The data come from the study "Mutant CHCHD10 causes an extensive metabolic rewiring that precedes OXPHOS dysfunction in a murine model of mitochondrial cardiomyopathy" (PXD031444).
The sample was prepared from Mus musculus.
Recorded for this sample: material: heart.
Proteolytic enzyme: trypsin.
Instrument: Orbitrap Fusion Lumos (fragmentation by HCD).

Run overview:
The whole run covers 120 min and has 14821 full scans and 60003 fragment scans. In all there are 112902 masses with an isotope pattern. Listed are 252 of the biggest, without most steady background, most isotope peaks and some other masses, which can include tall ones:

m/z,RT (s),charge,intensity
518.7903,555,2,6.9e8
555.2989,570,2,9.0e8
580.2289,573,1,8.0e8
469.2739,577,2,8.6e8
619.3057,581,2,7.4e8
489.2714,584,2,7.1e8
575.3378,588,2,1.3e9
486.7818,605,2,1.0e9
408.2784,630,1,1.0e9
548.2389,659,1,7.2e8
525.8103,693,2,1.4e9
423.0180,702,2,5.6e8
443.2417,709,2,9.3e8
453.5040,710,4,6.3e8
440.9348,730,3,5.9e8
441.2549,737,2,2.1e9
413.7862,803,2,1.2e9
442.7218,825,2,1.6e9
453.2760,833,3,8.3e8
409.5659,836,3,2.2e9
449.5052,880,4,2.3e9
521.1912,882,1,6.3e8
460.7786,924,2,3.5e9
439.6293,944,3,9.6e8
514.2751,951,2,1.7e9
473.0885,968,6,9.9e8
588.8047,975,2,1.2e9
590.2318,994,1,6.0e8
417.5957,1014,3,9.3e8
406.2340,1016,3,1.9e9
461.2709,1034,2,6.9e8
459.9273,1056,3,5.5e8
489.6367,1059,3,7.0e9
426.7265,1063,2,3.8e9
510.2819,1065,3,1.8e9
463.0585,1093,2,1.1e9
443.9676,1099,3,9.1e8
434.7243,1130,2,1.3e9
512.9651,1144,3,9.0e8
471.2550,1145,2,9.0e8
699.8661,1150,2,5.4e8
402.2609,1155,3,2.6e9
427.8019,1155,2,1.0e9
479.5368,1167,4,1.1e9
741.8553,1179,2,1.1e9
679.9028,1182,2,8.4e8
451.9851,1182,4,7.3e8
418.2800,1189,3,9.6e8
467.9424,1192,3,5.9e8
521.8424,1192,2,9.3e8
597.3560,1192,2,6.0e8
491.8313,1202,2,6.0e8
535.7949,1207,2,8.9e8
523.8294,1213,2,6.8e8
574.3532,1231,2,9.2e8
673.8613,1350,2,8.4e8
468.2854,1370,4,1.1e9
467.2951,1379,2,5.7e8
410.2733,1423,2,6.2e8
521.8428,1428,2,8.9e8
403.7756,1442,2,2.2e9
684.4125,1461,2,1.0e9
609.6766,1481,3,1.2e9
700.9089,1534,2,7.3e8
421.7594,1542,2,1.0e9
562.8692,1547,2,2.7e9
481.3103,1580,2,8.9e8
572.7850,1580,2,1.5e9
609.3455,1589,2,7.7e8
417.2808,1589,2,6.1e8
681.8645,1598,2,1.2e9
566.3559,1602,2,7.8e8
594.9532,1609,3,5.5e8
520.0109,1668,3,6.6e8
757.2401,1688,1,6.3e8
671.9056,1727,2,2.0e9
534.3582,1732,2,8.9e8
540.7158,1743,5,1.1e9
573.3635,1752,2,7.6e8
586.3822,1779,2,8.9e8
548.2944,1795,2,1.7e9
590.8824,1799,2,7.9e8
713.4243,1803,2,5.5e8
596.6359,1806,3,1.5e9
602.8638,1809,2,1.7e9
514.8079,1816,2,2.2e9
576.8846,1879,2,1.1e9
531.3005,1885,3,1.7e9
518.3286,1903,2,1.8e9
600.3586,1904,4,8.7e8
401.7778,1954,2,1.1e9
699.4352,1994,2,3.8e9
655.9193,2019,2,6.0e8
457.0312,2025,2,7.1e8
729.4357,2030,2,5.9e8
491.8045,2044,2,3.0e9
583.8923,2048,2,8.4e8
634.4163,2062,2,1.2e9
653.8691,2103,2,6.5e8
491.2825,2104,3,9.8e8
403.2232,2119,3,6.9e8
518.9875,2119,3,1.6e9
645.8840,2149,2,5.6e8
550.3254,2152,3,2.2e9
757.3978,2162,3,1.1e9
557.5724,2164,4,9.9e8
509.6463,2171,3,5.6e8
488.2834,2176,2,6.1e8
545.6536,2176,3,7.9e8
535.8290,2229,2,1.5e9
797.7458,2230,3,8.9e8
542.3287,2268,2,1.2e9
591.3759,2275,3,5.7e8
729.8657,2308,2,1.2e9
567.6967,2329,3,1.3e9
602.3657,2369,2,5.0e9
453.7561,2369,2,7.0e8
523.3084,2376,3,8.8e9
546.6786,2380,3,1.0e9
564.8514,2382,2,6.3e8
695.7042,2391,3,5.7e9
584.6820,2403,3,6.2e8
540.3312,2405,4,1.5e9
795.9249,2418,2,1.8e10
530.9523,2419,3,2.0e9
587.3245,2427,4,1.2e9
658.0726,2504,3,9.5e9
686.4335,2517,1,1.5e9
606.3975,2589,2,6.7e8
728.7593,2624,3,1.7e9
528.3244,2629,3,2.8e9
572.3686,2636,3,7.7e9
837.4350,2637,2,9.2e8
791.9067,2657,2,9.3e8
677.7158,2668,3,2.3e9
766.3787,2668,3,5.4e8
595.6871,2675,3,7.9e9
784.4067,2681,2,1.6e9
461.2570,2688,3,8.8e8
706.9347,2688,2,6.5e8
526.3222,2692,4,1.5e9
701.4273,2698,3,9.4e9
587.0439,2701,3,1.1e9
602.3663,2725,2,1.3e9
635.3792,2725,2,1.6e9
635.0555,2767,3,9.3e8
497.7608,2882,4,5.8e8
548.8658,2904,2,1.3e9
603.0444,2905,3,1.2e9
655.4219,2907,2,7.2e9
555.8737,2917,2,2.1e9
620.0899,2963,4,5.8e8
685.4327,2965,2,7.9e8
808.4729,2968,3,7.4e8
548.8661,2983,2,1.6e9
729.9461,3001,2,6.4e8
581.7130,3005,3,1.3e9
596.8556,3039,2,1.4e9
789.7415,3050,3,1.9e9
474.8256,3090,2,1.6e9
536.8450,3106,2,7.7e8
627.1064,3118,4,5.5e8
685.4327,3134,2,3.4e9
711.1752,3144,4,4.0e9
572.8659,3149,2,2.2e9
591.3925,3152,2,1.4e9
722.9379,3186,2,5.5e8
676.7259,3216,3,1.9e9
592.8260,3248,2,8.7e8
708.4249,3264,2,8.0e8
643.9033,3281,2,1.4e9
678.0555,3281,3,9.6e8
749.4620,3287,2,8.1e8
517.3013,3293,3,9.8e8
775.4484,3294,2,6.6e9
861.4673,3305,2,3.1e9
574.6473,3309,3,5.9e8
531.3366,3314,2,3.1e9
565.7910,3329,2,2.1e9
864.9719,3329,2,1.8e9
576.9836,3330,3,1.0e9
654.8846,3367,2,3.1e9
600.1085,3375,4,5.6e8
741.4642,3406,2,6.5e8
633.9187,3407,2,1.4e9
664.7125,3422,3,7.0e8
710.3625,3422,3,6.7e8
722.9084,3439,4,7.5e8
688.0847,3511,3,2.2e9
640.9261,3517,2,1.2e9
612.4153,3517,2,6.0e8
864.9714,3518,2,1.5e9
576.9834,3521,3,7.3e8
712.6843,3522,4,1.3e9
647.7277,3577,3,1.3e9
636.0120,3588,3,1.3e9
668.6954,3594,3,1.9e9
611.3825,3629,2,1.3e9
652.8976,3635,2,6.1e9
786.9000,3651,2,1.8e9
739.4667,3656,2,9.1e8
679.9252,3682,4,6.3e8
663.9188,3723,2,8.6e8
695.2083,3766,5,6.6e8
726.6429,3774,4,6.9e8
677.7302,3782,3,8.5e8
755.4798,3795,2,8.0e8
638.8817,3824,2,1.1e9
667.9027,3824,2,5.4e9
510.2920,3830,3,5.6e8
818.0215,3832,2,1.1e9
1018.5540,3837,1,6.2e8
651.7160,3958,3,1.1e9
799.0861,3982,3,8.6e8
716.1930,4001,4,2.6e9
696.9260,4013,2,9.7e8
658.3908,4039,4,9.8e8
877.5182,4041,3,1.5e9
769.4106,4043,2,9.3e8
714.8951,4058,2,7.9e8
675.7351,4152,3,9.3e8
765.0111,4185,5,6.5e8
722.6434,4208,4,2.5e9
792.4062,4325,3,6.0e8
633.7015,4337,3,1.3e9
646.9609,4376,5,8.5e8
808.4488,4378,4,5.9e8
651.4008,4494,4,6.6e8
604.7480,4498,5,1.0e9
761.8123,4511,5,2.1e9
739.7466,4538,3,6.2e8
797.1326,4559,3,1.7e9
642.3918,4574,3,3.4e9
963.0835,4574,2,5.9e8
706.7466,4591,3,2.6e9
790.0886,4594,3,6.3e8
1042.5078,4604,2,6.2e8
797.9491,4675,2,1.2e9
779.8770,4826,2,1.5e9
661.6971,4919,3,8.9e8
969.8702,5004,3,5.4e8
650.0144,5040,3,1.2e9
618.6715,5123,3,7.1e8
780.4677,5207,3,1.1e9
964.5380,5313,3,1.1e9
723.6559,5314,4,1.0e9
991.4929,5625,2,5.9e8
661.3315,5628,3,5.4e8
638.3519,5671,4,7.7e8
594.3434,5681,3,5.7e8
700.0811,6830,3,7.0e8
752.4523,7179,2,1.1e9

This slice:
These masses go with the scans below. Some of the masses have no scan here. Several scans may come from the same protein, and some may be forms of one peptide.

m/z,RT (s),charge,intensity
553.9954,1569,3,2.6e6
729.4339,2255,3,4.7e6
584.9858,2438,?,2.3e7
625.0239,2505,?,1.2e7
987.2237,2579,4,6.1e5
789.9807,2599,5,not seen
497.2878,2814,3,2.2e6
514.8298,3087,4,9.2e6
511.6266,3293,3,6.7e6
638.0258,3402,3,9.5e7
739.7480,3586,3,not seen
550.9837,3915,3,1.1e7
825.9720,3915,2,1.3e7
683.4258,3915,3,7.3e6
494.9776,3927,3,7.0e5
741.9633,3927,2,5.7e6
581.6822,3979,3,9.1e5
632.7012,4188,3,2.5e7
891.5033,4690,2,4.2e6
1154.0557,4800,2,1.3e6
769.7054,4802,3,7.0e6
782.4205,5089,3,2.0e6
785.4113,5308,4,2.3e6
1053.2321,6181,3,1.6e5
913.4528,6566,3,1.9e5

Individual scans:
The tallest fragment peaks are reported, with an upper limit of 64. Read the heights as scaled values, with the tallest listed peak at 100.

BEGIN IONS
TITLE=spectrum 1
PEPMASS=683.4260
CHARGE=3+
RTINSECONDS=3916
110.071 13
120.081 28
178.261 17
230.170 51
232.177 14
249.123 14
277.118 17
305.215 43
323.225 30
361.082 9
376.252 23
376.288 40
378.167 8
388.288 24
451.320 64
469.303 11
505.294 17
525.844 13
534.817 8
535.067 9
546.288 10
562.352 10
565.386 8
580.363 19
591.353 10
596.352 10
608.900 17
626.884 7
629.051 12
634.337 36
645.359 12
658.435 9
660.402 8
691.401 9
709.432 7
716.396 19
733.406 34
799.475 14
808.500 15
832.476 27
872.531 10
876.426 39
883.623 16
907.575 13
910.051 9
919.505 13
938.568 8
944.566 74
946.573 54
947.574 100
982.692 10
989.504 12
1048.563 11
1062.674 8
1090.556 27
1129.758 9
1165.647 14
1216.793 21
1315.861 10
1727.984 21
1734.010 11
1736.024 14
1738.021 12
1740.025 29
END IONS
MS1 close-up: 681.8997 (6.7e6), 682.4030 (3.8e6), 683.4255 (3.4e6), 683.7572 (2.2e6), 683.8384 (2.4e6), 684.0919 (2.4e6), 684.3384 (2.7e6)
Top hit: [+304.2071]-AEEVVSFVK[+304.2071]K[+304.2071], 99%
Protein: FUN14 domain-containing protein 2 (Fundc2, Q9D6K8)
Labelled peaks:
m/z 451.320: y1
m/z 305.215: tag ion
m/z 634.337: b3
m/z 733.406: b4
m/z 120.081: immonium F
m/z 832.476: b5
m/z 376.252: b1
m/z 1216.793: y5
m/z 505.294: b2
m/z 608.900: y5²⁺
m/z 883.623: y2
m/z 1165.647: b8
m/z 799.475: b9²⁺
m/z 919.505: b6
m/z 1048.563: b7-H2O
m/z 1315.861: y6
m/z 982.692: y3
m/z 658.435: y6²⁺
m/z 1129.758: y4
m/z 565.386: y4²⁺

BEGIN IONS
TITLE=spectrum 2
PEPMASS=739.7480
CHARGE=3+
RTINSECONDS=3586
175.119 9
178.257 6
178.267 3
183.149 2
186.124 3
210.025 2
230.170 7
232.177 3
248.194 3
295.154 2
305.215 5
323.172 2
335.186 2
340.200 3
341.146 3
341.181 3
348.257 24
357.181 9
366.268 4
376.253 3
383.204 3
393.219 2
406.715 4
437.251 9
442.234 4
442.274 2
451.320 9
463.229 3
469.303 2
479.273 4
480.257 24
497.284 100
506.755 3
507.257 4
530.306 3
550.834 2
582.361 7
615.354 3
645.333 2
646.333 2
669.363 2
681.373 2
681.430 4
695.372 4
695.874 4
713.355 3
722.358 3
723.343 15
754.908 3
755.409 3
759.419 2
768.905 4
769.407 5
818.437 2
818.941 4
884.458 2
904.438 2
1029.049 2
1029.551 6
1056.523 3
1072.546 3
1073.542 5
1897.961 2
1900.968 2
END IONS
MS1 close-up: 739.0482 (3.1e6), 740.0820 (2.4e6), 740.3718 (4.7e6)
Top hit: [+304.2071]-AK[+304.2071]EYEC[+57.0215]FVMK[+304.2071], 99%
Protein: Beta-taxilin (Txlnb, Q8VBT1)
Labelled peaks:
m/z 348.257: a1
m/z 451.320: y1
m/z 582.361: y2
m/z 769.407: b7²⁺ 13C
m/z 305.215: tag ion
m/z 768.905: b7²⁺
m/z 695.874: b6²⁺ 13C
m/z 818.941: b8²⁺ 13C
m/z 681.430: y3
m/z 695.372: b6²⁺
m/z 615.354: b5²⁺
m/z 376.253: b1
m/z 818.437: b8²⁺
m/z 469.303: b3²⁺
m/z 550.834: b4²⁺

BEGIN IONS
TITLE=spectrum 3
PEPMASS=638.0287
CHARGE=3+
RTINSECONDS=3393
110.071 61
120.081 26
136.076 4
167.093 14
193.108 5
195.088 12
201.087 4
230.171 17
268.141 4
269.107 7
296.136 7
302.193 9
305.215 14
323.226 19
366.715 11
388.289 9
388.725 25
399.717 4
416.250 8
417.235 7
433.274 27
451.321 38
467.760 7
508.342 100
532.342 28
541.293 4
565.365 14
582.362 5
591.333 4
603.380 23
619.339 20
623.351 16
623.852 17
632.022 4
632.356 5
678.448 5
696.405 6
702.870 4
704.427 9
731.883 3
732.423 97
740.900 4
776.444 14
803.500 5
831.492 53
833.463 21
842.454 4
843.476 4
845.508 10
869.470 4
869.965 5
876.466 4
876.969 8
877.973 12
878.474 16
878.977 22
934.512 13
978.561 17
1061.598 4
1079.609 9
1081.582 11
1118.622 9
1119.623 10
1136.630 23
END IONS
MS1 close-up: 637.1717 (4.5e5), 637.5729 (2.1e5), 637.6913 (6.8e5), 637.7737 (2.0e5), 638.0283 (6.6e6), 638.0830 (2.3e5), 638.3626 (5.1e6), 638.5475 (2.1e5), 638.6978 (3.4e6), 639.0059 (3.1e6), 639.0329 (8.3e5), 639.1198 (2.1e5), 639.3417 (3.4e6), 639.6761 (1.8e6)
Top hit: [+304.2071]-EANLLM[+15.9949]QNLNK[+304.2071], 90%
Protein: Beta-taxilin (Txlnb, Q8VBT1)
Labelled peaks:
m/z 732.423: b4
m/z 451.321: y1
m/z 619.339: b3
m/z 565.365: y2
m/z 305.215: tag ion
m/z 845.508: b5
m/z 704.427: a4
m/z 632.356: precursor-NH3³⁺
m/z 678.448: y3

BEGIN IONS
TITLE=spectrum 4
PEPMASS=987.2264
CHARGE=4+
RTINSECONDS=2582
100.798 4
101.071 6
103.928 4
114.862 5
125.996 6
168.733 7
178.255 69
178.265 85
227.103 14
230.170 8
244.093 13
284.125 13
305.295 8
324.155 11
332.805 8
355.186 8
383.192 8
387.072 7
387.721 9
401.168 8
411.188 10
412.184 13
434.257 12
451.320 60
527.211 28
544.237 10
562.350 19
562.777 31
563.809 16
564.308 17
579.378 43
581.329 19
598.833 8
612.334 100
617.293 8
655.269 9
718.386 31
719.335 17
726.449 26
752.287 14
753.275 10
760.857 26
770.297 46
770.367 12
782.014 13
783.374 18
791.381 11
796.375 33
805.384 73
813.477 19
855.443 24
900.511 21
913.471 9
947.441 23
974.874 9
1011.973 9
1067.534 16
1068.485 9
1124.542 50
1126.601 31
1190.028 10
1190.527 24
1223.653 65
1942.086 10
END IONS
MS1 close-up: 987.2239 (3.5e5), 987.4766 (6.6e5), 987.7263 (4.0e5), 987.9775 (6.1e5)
Top hit: [+304.2071]-EFHHGPDPTDTAPGEQDQDVASSPPESSFQK[+304.2071], 99%
Protein: Endoplasmic reticulum resident protein 44 (Erp44, Q9D1Q6)
Labelled peaks:
m/z 612.334: y8²⁺
m/z 805.384: b12²⁺
m/z 1223.653: y8
m/z 451.320: y1
m/z 1124.542: b7
m/z 579.378: y2
m/z 796.375: b12-H2O²⁺
m/z 562.777: b7²⁺
m/z 718.386: b3
m/z 1126.601: y7
m/z 527.211: PGEQD internal
m/z 726.449: y3
m/z 760.857: b11-H2O²⁺
m/z 855.443: b4
m/z 1190.527: b19²⁺ 13C
m/z 900.511: y5
m/z 562.350: y2-NH3
m/z 581.329: b2
m/z 813.477: y4
m/z 719.335: b10²⁺
m/z 564.308: y7²⁺ 13C
m/z 563.809: y7²⁺
m/z 227.103: PE internal
m/z 412.184: PGEQ internal
m/z 244.093: QD internal
m/z 284.125: PGE internal
m/z 434.257: b1
m/z 324.155: PPE internal
m/z 411.188: PDPT internal
m/z 1190.028: b19²⁺
m/z 655.269: PGEQDQ internal
m/z 1068.485: b17²⁺
m/z 401.168: PESS internal
m/z 101.071: immonium Q

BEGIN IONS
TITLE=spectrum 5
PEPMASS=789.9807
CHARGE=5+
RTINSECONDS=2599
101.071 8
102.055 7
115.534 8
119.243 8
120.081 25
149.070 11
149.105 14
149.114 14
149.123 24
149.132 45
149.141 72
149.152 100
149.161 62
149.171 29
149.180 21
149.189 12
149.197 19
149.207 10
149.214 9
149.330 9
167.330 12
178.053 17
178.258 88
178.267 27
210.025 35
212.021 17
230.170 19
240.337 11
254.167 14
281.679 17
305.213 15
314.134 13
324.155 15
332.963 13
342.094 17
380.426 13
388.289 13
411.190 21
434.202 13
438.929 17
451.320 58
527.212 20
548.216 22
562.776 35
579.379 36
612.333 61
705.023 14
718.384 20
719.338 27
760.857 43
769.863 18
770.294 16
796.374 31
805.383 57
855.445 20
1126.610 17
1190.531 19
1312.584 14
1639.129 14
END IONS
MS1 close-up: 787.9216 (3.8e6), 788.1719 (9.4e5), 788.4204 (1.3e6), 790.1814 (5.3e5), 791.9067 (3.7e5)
The same neutral mass as scan 4, at another charge and at about the same time. The peaks in common include that scan's b4, b7²⁺, b10²⁺, b12²⁺, y1, y2, y7 and y8²⁺.
Top hit: [+304.2071]-EFHHGPDPTDTAPGEQDQDVASSPPESSFQK[+304.2071], 90%
Protein: Endoplasmic reticulum resident protein 44 (Erp44, Q9D1Q6)
Labelled peaks:
m/z 612.333: y8²⁺
m/z 451.320: y1
m/z 805.383: b12²⁺
m/z 760.857: b11-H2O²⁺
m/z 579.379: y2
m/z 562.776: b7²⁺
m/z 796.374: b12-H2O²⁺
m/z 719.338: b10²⁺
m/z 120.081: immonium F
m/z 411.190: PDPT internal
m/z 718.384: b3
m/z 527.212: PGEQD internal
m/z 855.445: b4
m/z 769.863: b11²⁺
m/z 281.679: y2-NH3²⁺
m/z 1126.610: y7
m/z 305.213: tag ion
m/z 324.155: PPE internal
m/z 314.134: DPT internal
m/z 101.071: immonium Q
m/z 102.055: immonium E

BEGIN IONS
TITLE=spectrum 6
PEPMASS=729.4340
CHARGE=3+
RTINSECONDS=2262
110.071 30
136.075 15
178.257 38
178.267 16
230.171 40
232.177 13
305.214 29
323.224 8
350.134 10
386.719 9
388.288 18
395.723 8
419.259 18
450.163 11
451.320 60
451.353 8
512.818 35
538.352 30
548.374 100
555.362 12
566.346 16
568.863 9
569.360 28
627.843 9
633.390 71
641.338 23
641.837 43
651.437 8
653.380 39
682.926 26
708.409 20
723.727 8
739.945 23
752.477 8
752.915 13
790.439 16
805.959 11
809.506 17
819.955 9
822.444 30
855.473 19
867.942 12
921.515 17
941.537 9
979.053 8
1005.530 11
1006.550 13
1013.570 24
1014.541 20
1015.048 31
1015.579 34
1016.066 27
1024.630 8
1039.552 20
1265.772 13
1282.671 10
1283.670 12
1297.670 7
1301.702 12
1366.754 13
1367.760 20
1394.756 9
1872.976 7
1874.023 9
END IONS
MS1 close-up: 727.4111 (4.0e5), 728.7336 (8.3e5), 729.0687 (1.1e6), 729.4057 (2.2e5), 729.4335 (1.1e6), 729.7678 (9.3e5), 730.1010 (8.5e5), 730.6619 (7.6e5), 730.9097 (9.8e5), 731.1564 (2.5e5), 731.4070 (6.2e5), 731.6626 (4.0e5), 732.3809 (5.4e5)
Top hit: [+304.2071]-GK[+304.2071]TEIQVNC[+57.0215]PK[+304.2071], 99%
Protein: Synaptophysin-like protein 1 (Sypl1, O09117)
Labelled peaks:
m/z 548.374: y2
m/z 633.390: b6²⁺
m/z 451.320: y1
m/z 512.818: b4²⁺
m/z 822.444: y4
m/z 305.214: tag ion
m/z 569.360: b5²⁺
m/z 682.926: b7²⁺
m/z 739.945: b8²⁺
m/z 708.409: y3
m/z 921.515: y5
m/z 1265.772: b6
m/z 819.955: b9²⁺
m/z 1024.630: b4

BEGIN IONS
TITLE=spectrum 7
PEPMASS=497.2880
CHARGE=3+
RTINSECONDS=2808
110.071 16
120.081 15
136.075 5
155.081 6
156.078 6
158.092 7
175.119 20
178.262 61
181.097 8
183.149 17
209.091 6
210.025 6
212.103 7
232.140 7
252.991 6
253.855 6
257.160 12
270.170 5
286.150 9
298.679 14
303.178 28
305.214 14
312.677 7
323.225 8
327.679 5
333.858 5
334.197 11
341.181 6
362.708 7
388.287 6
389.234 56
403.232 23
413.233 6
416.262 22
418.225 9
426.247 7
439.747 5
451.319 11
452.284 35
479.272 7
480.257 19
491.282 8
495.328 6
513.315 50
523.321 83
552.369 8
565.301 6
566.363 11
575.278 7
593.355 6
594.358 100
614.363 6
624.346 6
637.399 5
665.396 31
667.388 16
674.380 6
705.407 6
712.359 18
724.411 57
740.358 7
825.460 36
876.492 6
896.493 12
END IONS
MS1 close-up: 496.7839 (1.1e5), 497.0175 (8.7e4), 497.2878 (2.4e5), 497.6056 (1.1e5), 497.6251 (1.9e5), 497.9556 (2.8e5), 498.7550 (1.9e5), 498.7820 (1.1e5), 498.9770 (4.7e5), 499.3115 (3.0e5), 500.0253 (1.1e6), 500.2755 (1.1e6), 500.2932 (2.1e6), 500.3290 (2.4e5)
Top hit: [+304.2071]-FAAATGAT[-18.0106]PIAGR, 40% / [+304.2071]-FAAAT[-18.0106]GATPIAGR, 5%
The peaks do not settle the modification site.
Protein: Small ribosomal subunit protein uS2 (Rpsa, P14206), if the peptide is right
Labelled peaks under the best match:
m/z 594.358: b3
m/z 523.321: b2
m/z 724.411: y8
m/z 513.315: y5
m/z 825.460: y9
m/z 452.284: b1
m/z 665.396: b4
m/z 303.178: y3
m/z 416.262: y4
m/z 175.119: y1
m/z 667.388: y7
m/z 120.081: immonium F
m/z 298.679: y6²⁺
m/z 305.214: tag ion
m/z 257.160: y5²⁺
m/z 896.493: y10
m/z 334.197: y7²⁺
m/z 566.363: a3
m/z 286.150: y3-NH3
m/z 491.282: precursor-H2O³⁺
m/z 181.097: T[-18.0106]P internal
m/z 212.103: GAT[-18.0106] internal
m/z 232.140: y2
m/z 362.708: y8²⁺
m/z 158.092: y1-NH3
m/z 413.233: y9²⁺
m/z 495.328: a2
m/z 155.081: AT[-18.0106] internal
m/z 876.492: b7-H2O
m/z 637.399: a4
m/z 439.747: y10-H2O²⁺

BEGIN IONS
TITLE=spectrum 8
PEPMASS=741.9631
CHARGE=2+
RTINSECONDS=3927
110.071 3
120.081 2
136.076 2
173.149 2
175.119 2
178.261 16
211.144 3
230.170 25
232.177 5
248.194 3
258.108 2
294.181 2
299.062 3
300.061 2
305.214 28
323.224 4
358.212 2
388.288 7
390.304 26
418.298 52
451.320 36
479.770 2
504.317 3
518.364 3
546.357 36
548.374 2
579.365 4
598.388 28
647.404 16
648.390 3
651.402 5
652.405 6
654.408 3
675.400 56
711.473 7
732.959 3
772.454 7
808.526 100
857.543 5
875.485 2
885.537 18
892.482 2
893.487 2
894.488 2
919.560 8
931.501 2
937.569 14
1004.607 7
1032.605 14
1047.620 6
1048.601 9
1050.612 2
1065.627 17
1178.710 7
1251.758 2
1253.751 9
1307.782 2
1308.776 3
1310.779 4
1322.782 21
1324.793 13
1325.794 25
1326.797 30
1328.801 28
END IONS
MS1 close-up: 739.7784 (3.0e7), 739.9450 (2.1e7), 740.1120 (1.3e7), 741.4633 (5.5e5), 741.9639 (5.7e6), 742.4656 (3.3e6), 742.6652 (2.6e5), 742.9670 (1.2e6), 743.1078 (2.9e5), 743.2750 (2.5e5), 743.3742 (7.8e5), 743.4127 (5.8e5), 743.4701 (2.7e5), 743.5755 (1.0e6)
Top hit: [+304.2071]-IQEPLFK[+304.2071], 99%
Protein: Serine/threonine-protein phosphatase 2A 56 kDa regulatory subunit epsilon isoform (Ppp2r5e, Q61151) (or a close relative)
Labelled peaks:
m/z 808.526: y4
m/z 675.400: b3
m/z 418.298: b1
m/z 451.320: y1
m/z 546.357: b2
m/z 305.214: tag ion
m/z 598.388: y2
m/z 390.304: a1
m/z 885.537: b5
m/z 1065.627: y6
m/z 647.404: a3
m/z 1032.605: b6
m/z 937.569: y5
m/z 1048.601: y6-NH3
m/z 919.560: y5-H2O
m/z 711.473: y3
m/z 772.454: b4
m/z 1004.607: a6
m/z 1047.620: y6-H2O
m/z 857.543: a5
m/z 732.959: precursor-H2O²⁺
m/z 211.144: PL internal
m/z 518.364: a2
m/z 258.108: QE internal
m/z 358.212: PLF internal
m/z 120.081: immonium F

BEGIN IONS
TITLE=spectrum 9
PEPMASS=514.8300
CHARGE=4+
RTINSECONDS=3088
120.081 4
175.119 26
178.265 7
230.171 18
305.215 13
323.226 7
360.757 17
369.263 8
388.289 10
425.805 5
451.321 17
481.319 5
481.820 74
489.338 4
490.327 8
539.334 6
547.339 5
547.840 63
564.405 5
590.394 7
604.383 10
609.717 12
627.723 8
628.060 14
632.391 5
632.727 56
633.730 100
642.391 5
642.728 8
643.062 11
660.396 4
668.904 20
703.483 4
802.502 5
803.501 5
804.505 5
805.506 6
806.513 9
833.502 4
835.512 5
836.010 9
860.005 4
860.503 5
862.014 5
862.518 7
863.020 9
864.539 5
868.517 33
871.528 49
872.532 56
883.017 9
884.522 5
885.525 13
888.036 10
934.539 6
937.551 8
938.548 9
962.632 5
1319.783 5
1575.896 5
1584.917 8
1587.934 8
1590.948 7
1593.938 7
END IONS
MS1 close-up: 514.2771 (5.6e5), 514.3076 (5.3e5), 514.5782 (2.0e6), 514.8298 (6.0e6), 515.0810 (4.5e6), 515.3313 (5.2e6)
Top hit: [+304.2071]-K[+304.2071]LEDLELK[+304.2071]R, 99%
Protein: Serine/threonine-protein phosphatase 2A 56 kDa regulatory subunit epsilon isoform (Ppp2r5e, Q61151)
Labelled peaks:
m/z 481.820: y5²⁺
m/z 547.840: b4²⁺
m/z 175.119: y1
m/z 668.904: b6²⁺
m/z 360.757: y3²⁺
m/z 305.215: tag ion
m/z 604.383: b5²⁺
m/z 369.263: b1²⁺
m/z 490.327: b3²⁺
m/z 590.394: y2-NH3
m/z 539.334: y6²⁺
m/z 481.319: b3-H2O²⁺
m/z 1319.783: y8
m/z 962.632: y5
m/z 425.805: b2²⁺
m/z 660.396: y8²⁺
m/z 703.483: y3-NH3

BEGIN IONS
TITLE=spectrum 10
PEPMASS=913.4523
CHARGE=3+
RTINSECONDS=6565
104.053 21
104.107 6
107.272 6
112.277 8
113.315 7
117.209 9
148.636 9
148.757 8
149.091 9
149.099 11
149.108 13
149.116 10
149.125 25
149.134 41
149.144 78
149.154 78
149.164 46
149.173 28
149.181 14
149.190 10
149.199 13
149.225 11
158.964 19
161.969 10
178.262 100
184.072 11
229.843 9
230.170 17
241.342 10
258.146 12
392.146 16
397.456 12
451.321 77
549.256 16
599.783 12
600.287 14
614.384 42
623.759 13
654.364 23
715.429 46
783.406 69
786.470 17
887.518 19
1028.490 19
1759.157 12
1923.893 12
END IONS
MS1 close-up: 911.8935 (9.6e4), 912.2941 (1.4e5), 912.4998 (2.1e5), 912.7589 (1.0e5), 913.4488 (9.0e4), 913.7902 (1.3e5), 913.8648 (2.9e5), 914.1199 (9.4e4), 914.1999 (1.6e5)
Top hit: [+304.2071]-AFMEMNSTMFDELTATYK[+304.2071], 90%
Protein: Serine/threonine-protein phosphatase 2A 56 kDa regulatory subunit epsilon isoform (Ppp2r5e, Q61151)
Labelled peaks:
m/z 451.321: y1
m/z 783.406: b4
m/z 715.429: y3
m/z 614.384: y2
m/z 654.364: b3
m/z 104.053: immonium M
m/z 887.518: y5
m/z 1028.490: b6
m/z 786.470: y4
m/z 392.146: FDE internal

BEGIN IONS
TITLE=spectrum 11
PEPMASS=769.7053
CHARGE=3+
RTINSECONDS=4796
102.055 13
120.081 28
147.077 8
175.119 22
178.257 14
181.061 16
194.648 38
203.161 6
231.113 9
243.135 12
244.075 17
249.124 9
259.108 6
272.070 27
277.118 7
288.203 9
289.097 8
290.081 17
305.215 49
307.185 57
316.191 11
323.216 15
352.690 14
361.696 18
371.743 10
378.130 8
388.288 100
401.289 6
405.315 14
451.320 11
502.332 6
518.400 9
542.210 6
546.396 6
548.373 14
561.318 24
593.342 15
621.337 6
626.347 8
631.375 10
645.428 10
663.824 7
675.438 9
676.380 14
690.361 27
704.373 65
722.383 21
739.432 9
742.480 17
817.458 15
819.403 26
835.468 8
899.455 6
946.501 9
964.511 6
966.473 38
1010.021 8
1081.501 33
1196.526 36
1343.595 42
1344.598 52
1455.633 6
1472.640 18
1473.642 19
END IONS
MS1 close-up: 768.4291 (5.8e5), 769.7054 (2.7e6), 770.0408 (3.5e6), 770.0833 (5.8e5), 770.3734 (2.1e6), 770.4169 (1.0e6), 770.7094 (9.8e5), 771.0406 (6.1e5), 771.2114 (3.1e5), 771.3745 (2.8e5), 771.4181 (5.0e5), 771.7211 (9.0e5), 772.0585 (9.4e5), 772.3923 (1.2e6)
Top hit: EC[+57.0215]K[+304.2071]IEFDDFEEC[+57.0215]LLR, 99%
Protein: NADH dehydrogenase [ubiquinone] iron-sulfur protein 5 (Ndufs5, Q99LY9)
Labelled peaks:
m/z 704.373: b3-H2O
m/z 1344.598: y10 13C
m/z 305.215: tag ion
m/z 1343.595: y10
m/z 966.473: y7
m/z 1196.526: y9
m/z 1081.501: y8
m/z 120.081: immonium F
m/z 690.361: y5
m/z 272.070: b2-H2O
m/z 819.403: y6
m/z 561.318: y4
m/z 175.119: y1
m/z 722.383: b3
m/z 1473.642: y11 13C
m/z 1472.640: y11
m/z 361.696: b3²⁺
m/z 290.081: b2
m/z 817.458: b4-H2O
m/z 593.342: C[+57.0215]K[+304.2071] internal
m/z 352.690: b3-H2O²⁺
m/z 102.055: a1
m/z 243.135: IE internal
m/z 518.400: K[+304.2071]I-CO internal
m/z 946.501: b5-H2O
m/z 249.124: EF-CO internal
m/z 288.203: y2
m/z 675.438: K[+304.2071]IE internal
m/z 835.468: b4
m/z 378.130: FDD internal
m/z 277.118: EF internal
m/z 964.511: b5
m/z 546.396: K[+304.2071]I internal
m/z 259.108: EF-H2O internal
m/z 401.289: y3

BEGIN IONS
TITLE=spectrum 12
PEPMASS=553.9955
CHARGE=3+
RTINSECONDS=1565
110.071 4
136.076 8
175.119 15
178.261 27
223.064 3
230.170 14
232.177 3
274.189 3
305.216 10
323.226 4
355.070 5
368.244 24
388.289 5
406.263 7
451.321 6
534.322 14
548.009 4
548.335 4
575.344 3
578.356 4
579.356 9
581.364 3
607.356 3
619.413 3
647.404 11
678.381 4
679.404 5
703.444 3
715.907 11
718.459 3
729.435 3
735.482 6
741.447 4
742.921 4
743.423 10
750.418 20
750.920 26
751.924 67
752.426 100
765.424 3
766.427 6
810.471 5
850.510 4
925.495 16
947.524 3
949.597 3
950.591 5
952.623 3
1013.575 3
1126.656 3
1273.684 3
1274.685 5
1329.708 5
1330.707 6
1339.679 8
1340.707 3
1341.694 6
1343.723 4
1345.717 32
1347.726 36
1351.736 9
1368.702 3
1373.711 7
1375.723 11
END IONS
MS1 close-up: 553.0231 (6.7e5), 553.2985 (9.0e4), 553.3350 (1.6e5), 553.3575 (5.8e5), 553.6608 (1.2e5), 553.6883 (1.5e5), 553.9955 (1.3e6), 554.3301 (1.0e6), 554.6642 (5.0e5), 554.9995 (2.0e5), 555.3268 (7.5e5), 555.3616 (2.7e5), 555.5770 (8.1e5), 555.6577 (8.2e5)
Top hit: [+304.2071]-TQLYDK[+304.2071]QR, 99%
Protein: Transmembrane emp24 domain-containing protein 9 (Tmed9, Q99KF1)
Labelled peaks:
m/z 368.244: y3²⁺
m/z 925.495: b5
m/z 175.119: y1
m/z 534.322: b2
m/z 647.404: b3
m/z 305.216: tag ion
m/z 136.076: immonium Y
m/z 406.263: b1
m/z 735.482: y3
m/z 810.471: b4
m/z 679.404: b6²⁺
m/z 850.510: y4
m/z 1013.575: y5
m/z 1126.656: y6
m/z 619.413: a3
m/z 718.459: y3-NH3

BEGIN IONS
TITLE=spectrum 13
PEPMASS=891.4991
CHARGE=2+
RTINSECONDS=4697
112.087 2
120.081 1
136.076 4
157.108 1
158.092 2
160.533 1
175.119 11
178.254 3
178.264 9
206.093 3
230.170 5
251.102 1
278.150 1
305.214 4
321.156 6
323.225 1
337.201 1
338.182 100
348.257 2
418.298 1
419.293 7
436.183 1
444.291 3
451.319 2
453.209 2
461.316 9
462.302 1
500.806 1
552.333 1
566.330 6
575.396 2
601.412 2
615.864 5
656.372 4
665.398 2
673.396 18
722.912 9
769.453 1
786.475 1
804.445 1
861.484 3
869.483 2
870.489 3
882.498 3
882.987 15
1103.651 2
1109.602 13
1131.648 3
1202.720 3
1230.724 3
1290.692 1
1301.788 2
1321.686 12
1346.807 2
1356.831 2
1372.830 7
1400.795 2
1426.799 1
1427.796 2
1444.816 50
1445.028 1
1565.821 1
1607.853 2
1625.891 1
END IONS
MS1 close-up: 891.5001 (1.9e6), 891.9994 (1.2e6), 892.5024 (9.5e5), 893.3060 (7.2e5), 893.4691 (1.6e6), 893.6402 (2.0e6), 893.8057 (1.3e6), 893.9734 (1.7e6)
Top hit: [+304.2071]-RPDLLTMVVDYR, 99%
Protein: Astrocytic phosphoprotein PEA-15 (Pea15, Q62048)
Labelled peaks:
m/z 338.182: y2
m/z 1444.816: b10
m/z 673.396: b3
m/z 882.987: precursor-NH3²⁺
m/z 1109.602: y9
m/z 1321.686: y11
m/z 175.119: y1
m/z 461.316: b1
m/z 722.912: b10²⁺
m/z 566.330: b7²⁺
m/z 321.156: y2-NH3
m/z 615.864: b8²⁺
m/z 305.214: tag ion
m/z 136.076: immonium Y
m/z 656.372: b3-NH3
m/z 1202.720: a8
m/z 1230.724: b8
m/z 882.498: precursor-H2O²⁺
m/z 1131.648: b7
m/z 158.092: y1-NH3
m/z 1427.796: b10-NH3
m/z 1103.651: a7
m/z 665.398: b9²⁺
m/z 453.209: y3
m/z 112.087: immonium R-NH3
m/z 769.453: b4-NH3
m/z 500.806: b6²⁺
m/z 804.445: b11²⁺
m/z 786.475: b4
m/z 436.183: y3-NH3
m/z 1426.799: b10-H2O
m/z 157.108: y1-H2O

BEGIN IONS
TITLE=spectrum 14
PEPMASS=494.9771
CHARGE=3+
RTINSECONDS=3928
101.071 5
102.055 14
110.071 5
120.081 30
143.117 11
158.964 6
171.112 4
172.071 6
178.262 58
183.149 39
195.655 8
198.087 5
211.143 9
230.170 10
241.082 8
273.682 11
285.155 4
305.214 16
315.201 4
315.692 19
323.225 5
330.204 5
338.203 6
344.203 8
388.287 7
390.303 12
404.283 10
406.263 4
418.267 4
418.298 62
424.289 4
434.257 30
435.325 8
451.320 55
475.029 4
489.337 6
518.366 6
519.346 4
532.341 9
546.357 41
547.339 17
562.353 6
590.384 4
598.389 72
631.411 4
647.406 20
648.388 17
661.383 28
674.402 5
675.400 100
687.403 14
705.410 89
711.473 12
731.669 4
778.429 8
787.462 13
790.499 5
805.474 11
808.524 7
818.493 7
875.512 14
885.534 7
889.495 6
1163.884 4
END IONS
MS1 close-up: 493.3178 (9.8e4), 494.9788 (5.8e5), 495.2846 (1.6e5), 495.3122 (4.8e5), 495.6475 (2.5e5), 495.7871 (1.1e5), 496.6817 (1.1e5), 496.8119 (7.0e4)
Same neutral mass as scan 8, in a different charge state and at about the same time. Recurring here: scan 8's b1, b2, b3, b5, y1, y2, y3 and y4.
Top hit: [+304.2071]-IQEPLFK[+304.2071], 99%
Protein: Serine/threonine-protein phosphatase 2A 56 kDa regulatory subunit epsilon isoform (Ppp2r5e, Q61151) (or a close relative)
Labelled peaks:
m/z 675.400: b3
m/z 598.389: y2
m/z 418.298: b1
m/z 451.320: y1
m/z 546.357: b2
m/z 183.149: PL-CO internal
m/z 120.081: immonium F
m/z 647.406: a3
m/z 305.214: tag ion
m/z 102.055: immonium E
m/z 711.473: y3
m/z 390.303: a1
m/z 211.143: PL internal
m/z 885.534: b5
m/z 808.524: y4
m/z 518.366: a2
m/z 101.071: immonium Q

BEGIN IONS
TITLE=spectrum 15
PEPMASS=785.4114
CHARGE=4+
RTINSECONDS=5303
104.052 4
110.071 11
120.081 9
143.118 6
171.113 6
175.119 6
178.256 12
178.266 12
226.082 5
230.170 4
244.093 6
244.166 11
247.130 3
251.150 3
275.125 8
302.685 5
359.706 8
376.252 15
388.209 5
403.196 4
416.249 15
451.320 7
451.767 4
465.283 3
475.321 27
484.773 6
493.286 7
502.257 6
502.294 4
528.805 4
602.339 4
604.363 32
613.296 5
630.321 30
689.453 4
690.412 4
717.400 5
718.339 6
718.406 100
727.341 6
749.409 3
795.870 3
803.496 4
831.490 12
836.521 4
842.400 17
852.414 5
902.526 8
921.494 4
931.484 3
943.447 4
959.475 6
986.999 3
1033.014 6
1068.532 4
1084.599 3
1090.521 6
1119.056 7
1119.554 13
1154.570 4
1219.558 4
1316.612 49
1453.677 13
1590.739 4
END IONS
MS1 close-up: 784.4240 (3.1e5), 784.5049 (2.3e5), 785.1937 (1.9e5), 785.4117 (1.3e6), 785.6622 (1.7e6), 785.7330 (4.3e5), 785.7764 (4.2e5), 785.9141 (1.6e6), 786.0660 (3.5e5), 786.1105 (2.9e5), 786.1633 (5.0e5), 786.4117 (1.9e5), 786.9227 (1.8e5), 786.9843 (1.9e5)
Top hit: [+304.2071]-AVENLATAFTILHHPEFTPDQPTER, 99%
Protein: Beta-taxilin (Txlnb, Q8VBT1)
Labelled peaks:
m/z 718.406: b4
m/z 1316.612: y11
m/z 604.363: b3
m/z 630.321: y5
m/z 475.321: b2
m/z 842.400: y7
m/z 376.252: b1
m/z 1453.677: y12
m/z 1119.554: y19²⁺ 13C
m/z 831.490: b5
m/z 110.071: immonium H
m/z 120.081: immonium F
m/z 275.125: HH internal
m/z 902.526: b6
m/z 1119.056: y19²⁺
m/z 1090.521: y9
m/z 175.119: y1
m/z 959.475: y16²⁺
m/z 1033.014: y17²⁺
m/z 502.257: y4
m/z 727.341: y12²⁺
m/z 718.339: y12-H2O²⁺
m/z 244.093: EN internal
m/z 388.209: LHH internal
m/z 852.414: y14²⁺
m/z 613.296: y5-NH3
m/z 226.082: EN-H2O internal
m/z 690.412: a4
m/z 1068.532: y18²⁺
m/z 1154.570: y20²⁺
m/z 803.496: a5
m/z 1590.739: y13
m/z 943.447: y8
m/z 1219.558: y10
m/z 247.130: HH-CO internal
m/z 795.870: y13²⁺
m/z 251.150: LH internal
m/z 465.283: TILH internal

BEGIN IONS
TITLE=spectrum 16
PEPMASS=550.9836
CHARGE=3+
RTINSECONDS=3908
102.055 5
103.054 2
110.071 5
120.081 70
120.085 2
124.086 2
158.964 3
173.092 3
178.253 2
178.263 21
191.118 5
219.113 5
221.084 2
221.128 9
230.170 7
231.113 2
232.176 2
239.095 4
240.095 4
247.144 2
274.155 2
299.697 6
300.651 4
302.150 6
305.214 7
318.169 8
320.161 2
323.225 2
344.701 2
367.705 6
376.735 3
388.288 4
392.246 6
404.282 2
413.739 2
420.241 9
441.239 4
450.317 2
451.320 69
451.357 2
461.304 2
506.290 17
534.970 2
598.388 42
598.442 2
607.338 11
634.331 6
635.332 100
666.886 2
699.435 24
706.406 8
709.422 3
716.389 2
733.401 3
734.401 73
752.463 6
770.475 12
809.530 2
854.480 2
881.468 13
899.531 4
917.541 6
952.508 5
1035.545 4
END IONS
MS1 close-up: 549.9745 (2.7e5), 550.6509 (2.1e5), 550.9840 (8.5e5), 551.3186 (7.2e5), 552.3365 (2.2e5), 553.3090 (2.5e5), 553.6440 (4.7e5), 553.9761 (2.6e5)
Top hit: [+304.2071]-SNEVFATFK[+304.2071], 99%
Protein: Beta-taxilin (Txlnb, Q8VBT1)
Labelled peaks:
m/z 635.332: b3
m/z 734.401: b4
m/z 120.081: immonium F
m/z 451.320: y1
m/z 598.388: y2
m/z 699.435: y3
m/z 506.290: b2
m/z 881.468: b5
m/z 770.475: y4
m/z 607.338: a3
m/z 706.406: a4
m/z 305.214: tag ion
m/z 392.246: b1
m/z 917.541: y5
m/z 752.463: y4-H2O
m/z 299.697: y2²⁺
m/z 302.150: FAT-H2O internal
m/z 219.113: FA internal
m/z 952.508: b6
m/z 191.118: FA-CO internal
m/z 102.055: immonium E
m/z 899.531: y5-H2O
m/z 1035.545: b7-H2O
m/z 173.092: AT internal
m/z 376.735: y4-H2O²⁺
m/z 716.389: b4-H2O
m/z 320.161: FAT internal
m/z 247.144: VF internal

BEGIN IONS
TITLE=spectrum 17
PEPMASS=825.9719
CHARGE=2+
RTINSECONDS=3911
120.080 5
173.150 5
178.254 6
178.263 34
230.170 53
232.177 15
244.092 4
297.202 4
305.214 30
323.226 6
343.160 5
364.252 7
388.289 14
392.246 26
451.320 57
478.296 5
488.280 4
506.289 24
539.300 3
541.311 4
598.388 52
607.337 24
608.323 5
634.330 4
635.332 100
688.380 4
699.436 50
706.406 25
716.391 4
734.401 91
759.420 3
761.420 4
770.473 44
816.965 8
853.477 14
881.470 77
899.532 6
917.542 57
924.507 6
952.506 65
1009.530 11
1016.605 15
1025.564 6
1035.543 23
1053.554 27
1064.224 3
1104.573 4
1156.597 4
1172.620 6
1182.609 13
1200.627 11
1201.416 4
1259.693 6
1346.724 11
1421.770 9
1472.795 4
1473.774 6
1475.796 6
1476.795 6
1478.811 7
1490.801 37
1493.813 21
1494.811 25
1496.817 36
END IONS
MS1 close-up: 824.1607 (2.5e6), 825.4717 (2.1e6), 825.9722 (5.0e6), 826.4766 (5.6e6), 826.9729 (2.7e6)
The same neutral mass as scan 16, in a different charge state and at about the same time. Recurring here: scan 16's b4, b5, b6, y1, y2, y3, y4 and y5.
Top hit: [+304.2071]-SNEVFATFK[+304.2071], 99%
Protein: Beta-taxilin (Txlnb, Q8VBT1)
Labelled peaks:
m/z 635.332: b3
m/z 734.401: b4
m/z 881.470: b5
m/z 952.506: b6
m/z 917.542: y5
m/z 451.320: y1
m/z 598.388: y2
m/z 699.436: y3
m/z 770.473: y4
m/z 305.214: tag ion
m/z 1053.554: b7
m/z 392.246: b1
m/z 706.406: a4
m/z 607.337: a3
m/z 506.289: b2
m/z 1035.543: b7-H2O
m/z 1016.605: y6
m/z 853.477: a5
m/z 1182.609: b8-H2O
m/z 1200.627: b8
m/z 816.965: precursor-H2O²⁺
m/z 364.252: a1
m/z 924.507: a6
m/z 1025.564: a7
m/z 899.532: y5-H2O
m/z 1259.693: y8
m/z 1172.620: a8
m/z 120.080: immonium F
m/z 343.160: NEV internal
m/z 478.296: a2
m/z 488.280: b2-H2O
m/z 244.092: NE internal
m/z 716.391: b4-H2O

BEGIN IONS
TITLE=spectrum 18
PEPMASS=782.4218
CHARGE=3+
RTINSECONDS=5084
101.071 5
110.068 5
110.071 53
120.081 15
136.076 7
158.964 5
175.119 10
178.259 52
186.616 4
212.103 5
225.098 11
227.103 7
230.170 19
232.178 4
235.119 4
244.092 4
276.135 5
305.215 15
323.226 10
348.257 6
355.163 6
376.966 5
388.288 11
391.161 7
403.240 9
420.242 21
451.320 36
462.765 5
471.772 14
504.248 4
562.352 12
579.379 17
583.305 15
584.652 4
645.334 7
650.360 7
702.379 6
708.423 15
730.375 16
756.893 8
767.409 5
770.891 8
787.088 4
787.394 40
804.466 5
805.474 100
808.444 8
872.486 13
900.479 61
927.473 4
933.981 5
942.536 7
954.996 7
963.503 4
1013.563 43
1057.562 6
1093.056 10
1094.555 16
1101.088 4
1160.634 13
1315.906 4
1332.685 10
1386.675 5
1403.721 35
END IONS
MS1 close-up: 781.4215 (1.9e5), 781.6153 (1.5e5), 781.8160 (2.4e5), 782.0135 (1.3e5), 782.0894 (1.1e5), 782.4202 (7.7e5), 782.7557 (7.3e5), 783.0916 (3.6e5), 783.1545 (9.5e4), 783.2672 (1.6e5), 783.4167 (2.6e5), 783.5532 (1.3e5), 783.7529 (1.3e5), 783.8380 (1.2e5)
Top hit: [+304.2071]-DYFGLLFQDHPEQK[+304.2071], 99%
Protein: Band 4.1-like protein 2 (Epb41l2, O70318)
Labelled peaks:
m/z 805.474: y4
m/z 900.479: b5
m/z 110.071: immonium H
m/z 1013.563: b6
m/z 787.394: b4
m/z 451.320: y1
m/z 1403.721: b9
m/z 420.242: b1
m/z 579.379: y2
m/z 730.375: b3
m/z 305.215: tag ion
m/z 708.423: y3
m/z 583.305: b2
m/z 120.081: immonium F
m/z 471.772: y5²⁺
m/z 1160.634: b7
m/z 872.486: a5
m/z 562.352: y2-NH3
m/z 1332.685: y8
m/z 403.240: y4²⁺
m/z 808.444: y11²⁺
m/z 770.891: b10²⁺
m/z 942.536: y5
m/z 136.076: immonium Y
m/z 227.103: PE internal
m/z 954.996: y13-NH3²⁺
m/z 391.161: FQD internal
m/z 355.163: PEQ internal
m/z 1057.562: y6
m/z 702.379: a3
m/z 276.135: FQ internal
m/z 462.765: y5-H2O²⁺
m/z 101.071: immonium Q
m/z 963.503: y13²⁺
m/z 244.092: QD internal
m/z 504.248: LFQD internal
m/z 235.119: HP internal

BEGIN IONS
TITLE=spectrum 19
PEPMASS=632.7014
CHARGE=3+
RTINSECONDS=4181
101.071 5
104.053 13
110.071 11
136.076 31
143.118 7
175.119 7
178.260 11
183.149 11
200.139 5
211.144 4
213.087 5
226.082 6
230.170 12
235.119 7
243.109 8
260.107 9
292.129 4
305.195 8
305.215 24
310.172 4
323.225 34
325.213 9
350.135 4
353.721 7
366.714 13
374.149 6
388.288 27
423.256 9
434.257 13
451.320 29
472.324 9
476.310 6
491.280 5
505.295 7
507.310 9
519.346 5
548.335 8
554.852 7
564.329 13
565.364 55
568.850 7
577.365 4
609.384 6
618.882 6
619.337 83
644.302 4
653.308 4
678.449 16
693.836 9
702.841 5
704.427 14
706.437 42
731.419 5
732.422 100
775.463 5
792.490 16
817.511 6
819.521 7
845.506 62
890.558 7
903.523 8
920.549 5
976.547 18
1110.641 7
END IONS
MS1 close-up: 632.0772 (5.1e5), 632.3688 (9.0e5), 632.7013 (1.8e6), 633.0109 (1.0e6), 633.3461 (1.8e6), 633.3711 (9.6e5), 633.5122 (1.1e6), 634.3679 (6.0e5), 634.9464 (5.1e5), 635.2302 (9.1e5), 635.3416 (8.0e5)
Against scan 3, this peptide measures about 15.98 Da lighter. Recurring here: that scan's b3, b4, b5, y1, y2 and y3.
Top hit: [+304.2071]-EANLLMQNLNK[+304.2071], 99%
Protein: Beta-taxilin (Txlnb, Q8VBT1)
Labelled peaks:
m/z 732.422: b4
m/z 619.337: b3
m/z 845.506: b5
m/z 565.364: y2
m/z 451.320: y1
m/z 305.215: tag ion
m/z 976.547: b6
m/z 678.449: y3
m/z 792.490: y4
m/z 704.427: a4
m/z 104.053: immonium M
m/z 434.257: b1
m/z 260.107: MQ internal
m/z 548.335: y2-NH3
m/z 243.109: QN internal
m/z 903.523: y5-NH3
m/z 505.295: b2
m/z 817.511: a5
m/z 374.149: MQN internal
m/z 775.463: y4-NH3
m/z 920.549: y5
m/z 101.071: immonium Q

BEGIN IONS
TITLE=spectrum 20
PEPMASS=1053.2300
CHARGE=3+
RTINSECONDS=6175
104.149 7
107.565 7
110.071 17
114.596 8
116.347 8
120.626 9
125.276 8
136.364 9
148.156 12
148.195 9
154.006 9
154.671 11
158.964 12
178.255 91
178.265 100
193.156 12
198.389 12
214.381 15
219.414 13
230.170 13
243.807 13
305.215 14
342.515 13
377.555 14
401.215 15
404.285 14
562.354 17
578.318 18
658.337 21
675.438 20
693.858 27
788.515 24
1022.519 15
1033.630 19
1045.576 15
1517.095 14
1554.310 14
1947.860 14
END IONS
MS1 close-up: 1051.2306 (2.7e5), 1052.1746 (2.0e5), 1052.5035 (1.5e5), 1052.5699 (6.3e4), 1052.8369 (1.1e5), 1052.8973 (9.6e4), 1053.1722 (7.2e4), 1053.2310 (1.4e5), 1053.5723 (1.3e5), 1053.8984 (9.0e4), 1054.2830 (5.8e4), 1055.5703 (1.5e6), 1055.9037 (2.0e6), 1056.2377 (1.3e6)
Top hit: [+304.2071]-VASILHDDC[+57.0215]AFLSAFGDLSK[+304.2071]PER picked at isotope +1, 90%
Protein: Endoplasmic reticulum resident protein 44 (Erp44, Q9D1Q6)
Labelled peaks:
m/z 693.858: b10²⁺
m/z 788.515: b5
m/z 658.337: b9²⁺
m/z 675.438: b4
m/z 1033.630: y6
m/z 578.318: b8²⁺
m/z 110.071: immonium H
m/z 562.354: b3
m/z 401.215: y3
m/z 305.215: tag ion
m/z 404.285: b1

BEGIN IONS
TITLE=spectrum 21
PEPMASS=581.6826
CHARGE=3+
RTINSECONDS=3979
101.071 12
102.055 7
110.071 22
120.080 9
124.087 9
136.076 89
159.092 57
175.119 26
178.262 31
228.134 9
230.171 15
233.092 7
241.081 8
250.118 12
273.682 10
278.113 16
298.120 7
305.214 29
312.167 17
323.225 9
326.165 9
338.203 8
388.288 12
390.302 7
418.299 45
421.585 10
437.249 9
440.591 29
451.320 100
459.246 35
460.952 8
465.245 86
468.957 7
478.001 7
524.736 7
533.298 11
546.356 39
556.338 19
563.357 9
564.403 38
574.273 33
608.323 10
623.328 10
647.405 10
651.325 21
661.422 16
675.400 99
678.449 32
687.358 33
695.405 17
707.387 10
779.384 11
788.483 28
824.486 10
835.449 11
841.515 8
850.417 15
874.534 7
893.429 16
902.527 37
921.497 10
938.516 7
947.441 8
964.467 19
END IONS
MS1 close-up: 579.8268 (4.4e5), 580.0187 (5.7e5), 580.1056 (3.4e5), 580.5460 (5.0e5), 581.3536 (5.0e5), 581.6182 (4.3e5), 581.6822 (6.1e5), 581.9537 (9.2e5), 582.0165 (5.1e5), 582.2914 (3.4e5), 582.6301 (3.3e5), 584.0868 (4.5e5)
Top hit: [+304.2071]-LQELNYNLK[+304.2071], 99%
Protein: Signal transducer and activator of transcription (Stat1, A0A087WSP5)
Labelled peaks:
m/z 451.320: y1
m/z 675.400: b3
m/z 136.076: immonium Y
m/z 418.299: b1
m/z 546.356: b2
m/z 564.403: y2
m/z 902.527: b5
m/z 678.449: y3
m/z 305.214: tag ion
m/z 788.483: b4
m/z 278.113: NY internal
m/z 661.422: y3-NH3
m/z 250.118: NY-CO internal
m/z 101.071: immonium Q
m/z 647.405: a3
m/z 824.486: y4-NH3
m/z 228.134: LN internal
m/z 841.515: y4
m/z 874.534: a5
m/z 390.302: a1
m/z 102.055: immonium E

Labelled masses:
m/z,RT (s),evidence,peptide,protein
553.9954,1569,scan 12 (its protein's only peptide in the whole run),[+304.2071]-TQLYDK[+304.2071]QR,Tmed9 (rests on one peptide)
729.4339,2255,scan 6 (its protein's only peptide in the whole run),[+304.2071]-GK[+304.2071]TEIQVNC[+57.0215]PK[+304.2071],Sypl1 (rests on one peptide)
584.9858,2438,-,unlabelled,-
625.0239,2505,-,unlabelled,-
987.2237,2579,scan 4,[+304.2071]-EFHHGPDPTDTAPGEQDQDVASSPPESSFQK[+304.2071],Erp44
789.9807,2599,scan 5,[+304.2071]-EFHHGPDPTDTAPGEQDQDVASSPPESSFQK[+304.2071],Erp44
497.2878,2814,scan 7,[+304.2071]-FAAATGAT[-18.0106]PIAGR (only a guess),"Rpsa, if the peptide is right"
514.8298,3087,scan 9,[+304.2071]-K[+304.2071]LEDLELK[+304.2071]R,Ppp2r5e
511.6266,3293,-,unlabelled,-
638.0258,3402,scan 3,[+304.2071]-EANLLM[+15.9949]QNLNK[+304.2071],Txlnb
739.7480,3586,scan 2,[+304.2071]-AK[+304.2071]EYEC[+57.0215]FVMK[+304.2071],Txlnb
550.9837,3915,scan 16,[+304.2071]-SNEVFATFK[+304.2071],Txlnb
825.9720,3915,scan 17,[+304.2071]-SNEVFATFK[+304.2071],Txlnb
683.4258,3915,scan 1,[+304.2071]-AEEVVSFVK[+304.2071]K[+304.2071],Fundc2
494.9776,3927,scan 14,[+304.2071]-IQEPLFK[+304.2071],Ppp2r5e (or a close relative)
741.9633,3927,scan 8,[+304.2071]-IQEPLFK[+304.2071],Ppp2r5e (or a close relative)
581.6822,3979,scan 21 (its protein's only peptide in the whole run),[+304.2071]-LQELNYNLK[+304.2071],Stat1 (rests on one peptide)
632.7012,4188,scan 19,[+304.2071]-EANLLMQNLNK[+304.2071],Txlnb
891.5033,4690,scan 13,[+304.2071]-RPDLLTMVVDYR,Pea15
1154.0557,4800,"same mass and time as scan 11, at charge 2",EC[+57.0215]K[+304.2071]IEFDDFEEC[+57.0215]LLR,Ndufs5
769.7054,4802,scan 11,EC[+57.0215]K[+304.2071]IEFDDFEEC[+57.0215]LLR,Ndufs5
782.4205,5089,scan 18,[+304.2071]-DYFGLLFQDHPEQK[+304.2071],Epb41l2
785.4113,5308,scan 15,[+304.2071]-AVENLATAFTILHHPEFTPDQPTER,Txlnb
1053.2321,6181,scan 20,[+304.2071]-VASILHDDC[+57.0215]AFLSAFGDLSK[+304.2071]PER picked at isotope +1,Erp44
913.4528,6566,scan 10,[+304.2071]-AFMEMNSTMFDELTATYK[+304.2071],Ppp2r5e

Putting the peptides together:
- Scans 2, 3, 15, 16, 17 and 19: 4 peptides of Beta-taxilin (Txlnb, Q8VBT1). These scans cover residues 147-157, 380-388, 430-439 and 502-526 of its 685 residues.
- Scans 4, 5 and 20: 2 peptides of Endoplasmic reticulum resident protein 44 (Erp44, Q9D1Q6). These scans cover residues 181-203 and 359-389 of its 406 residues.
- Scans 8, 9, 10 and 14: 3 peptides of Serine/threonine-protein phosphatase 2A 56 kDa regulatory subunit epsilon isoform (Ppp2r5e, Q61151). These scans cover residues 340-346, 413-430 and 449-457 of its 467 residues. 1 of the peptides could also come from a close relative.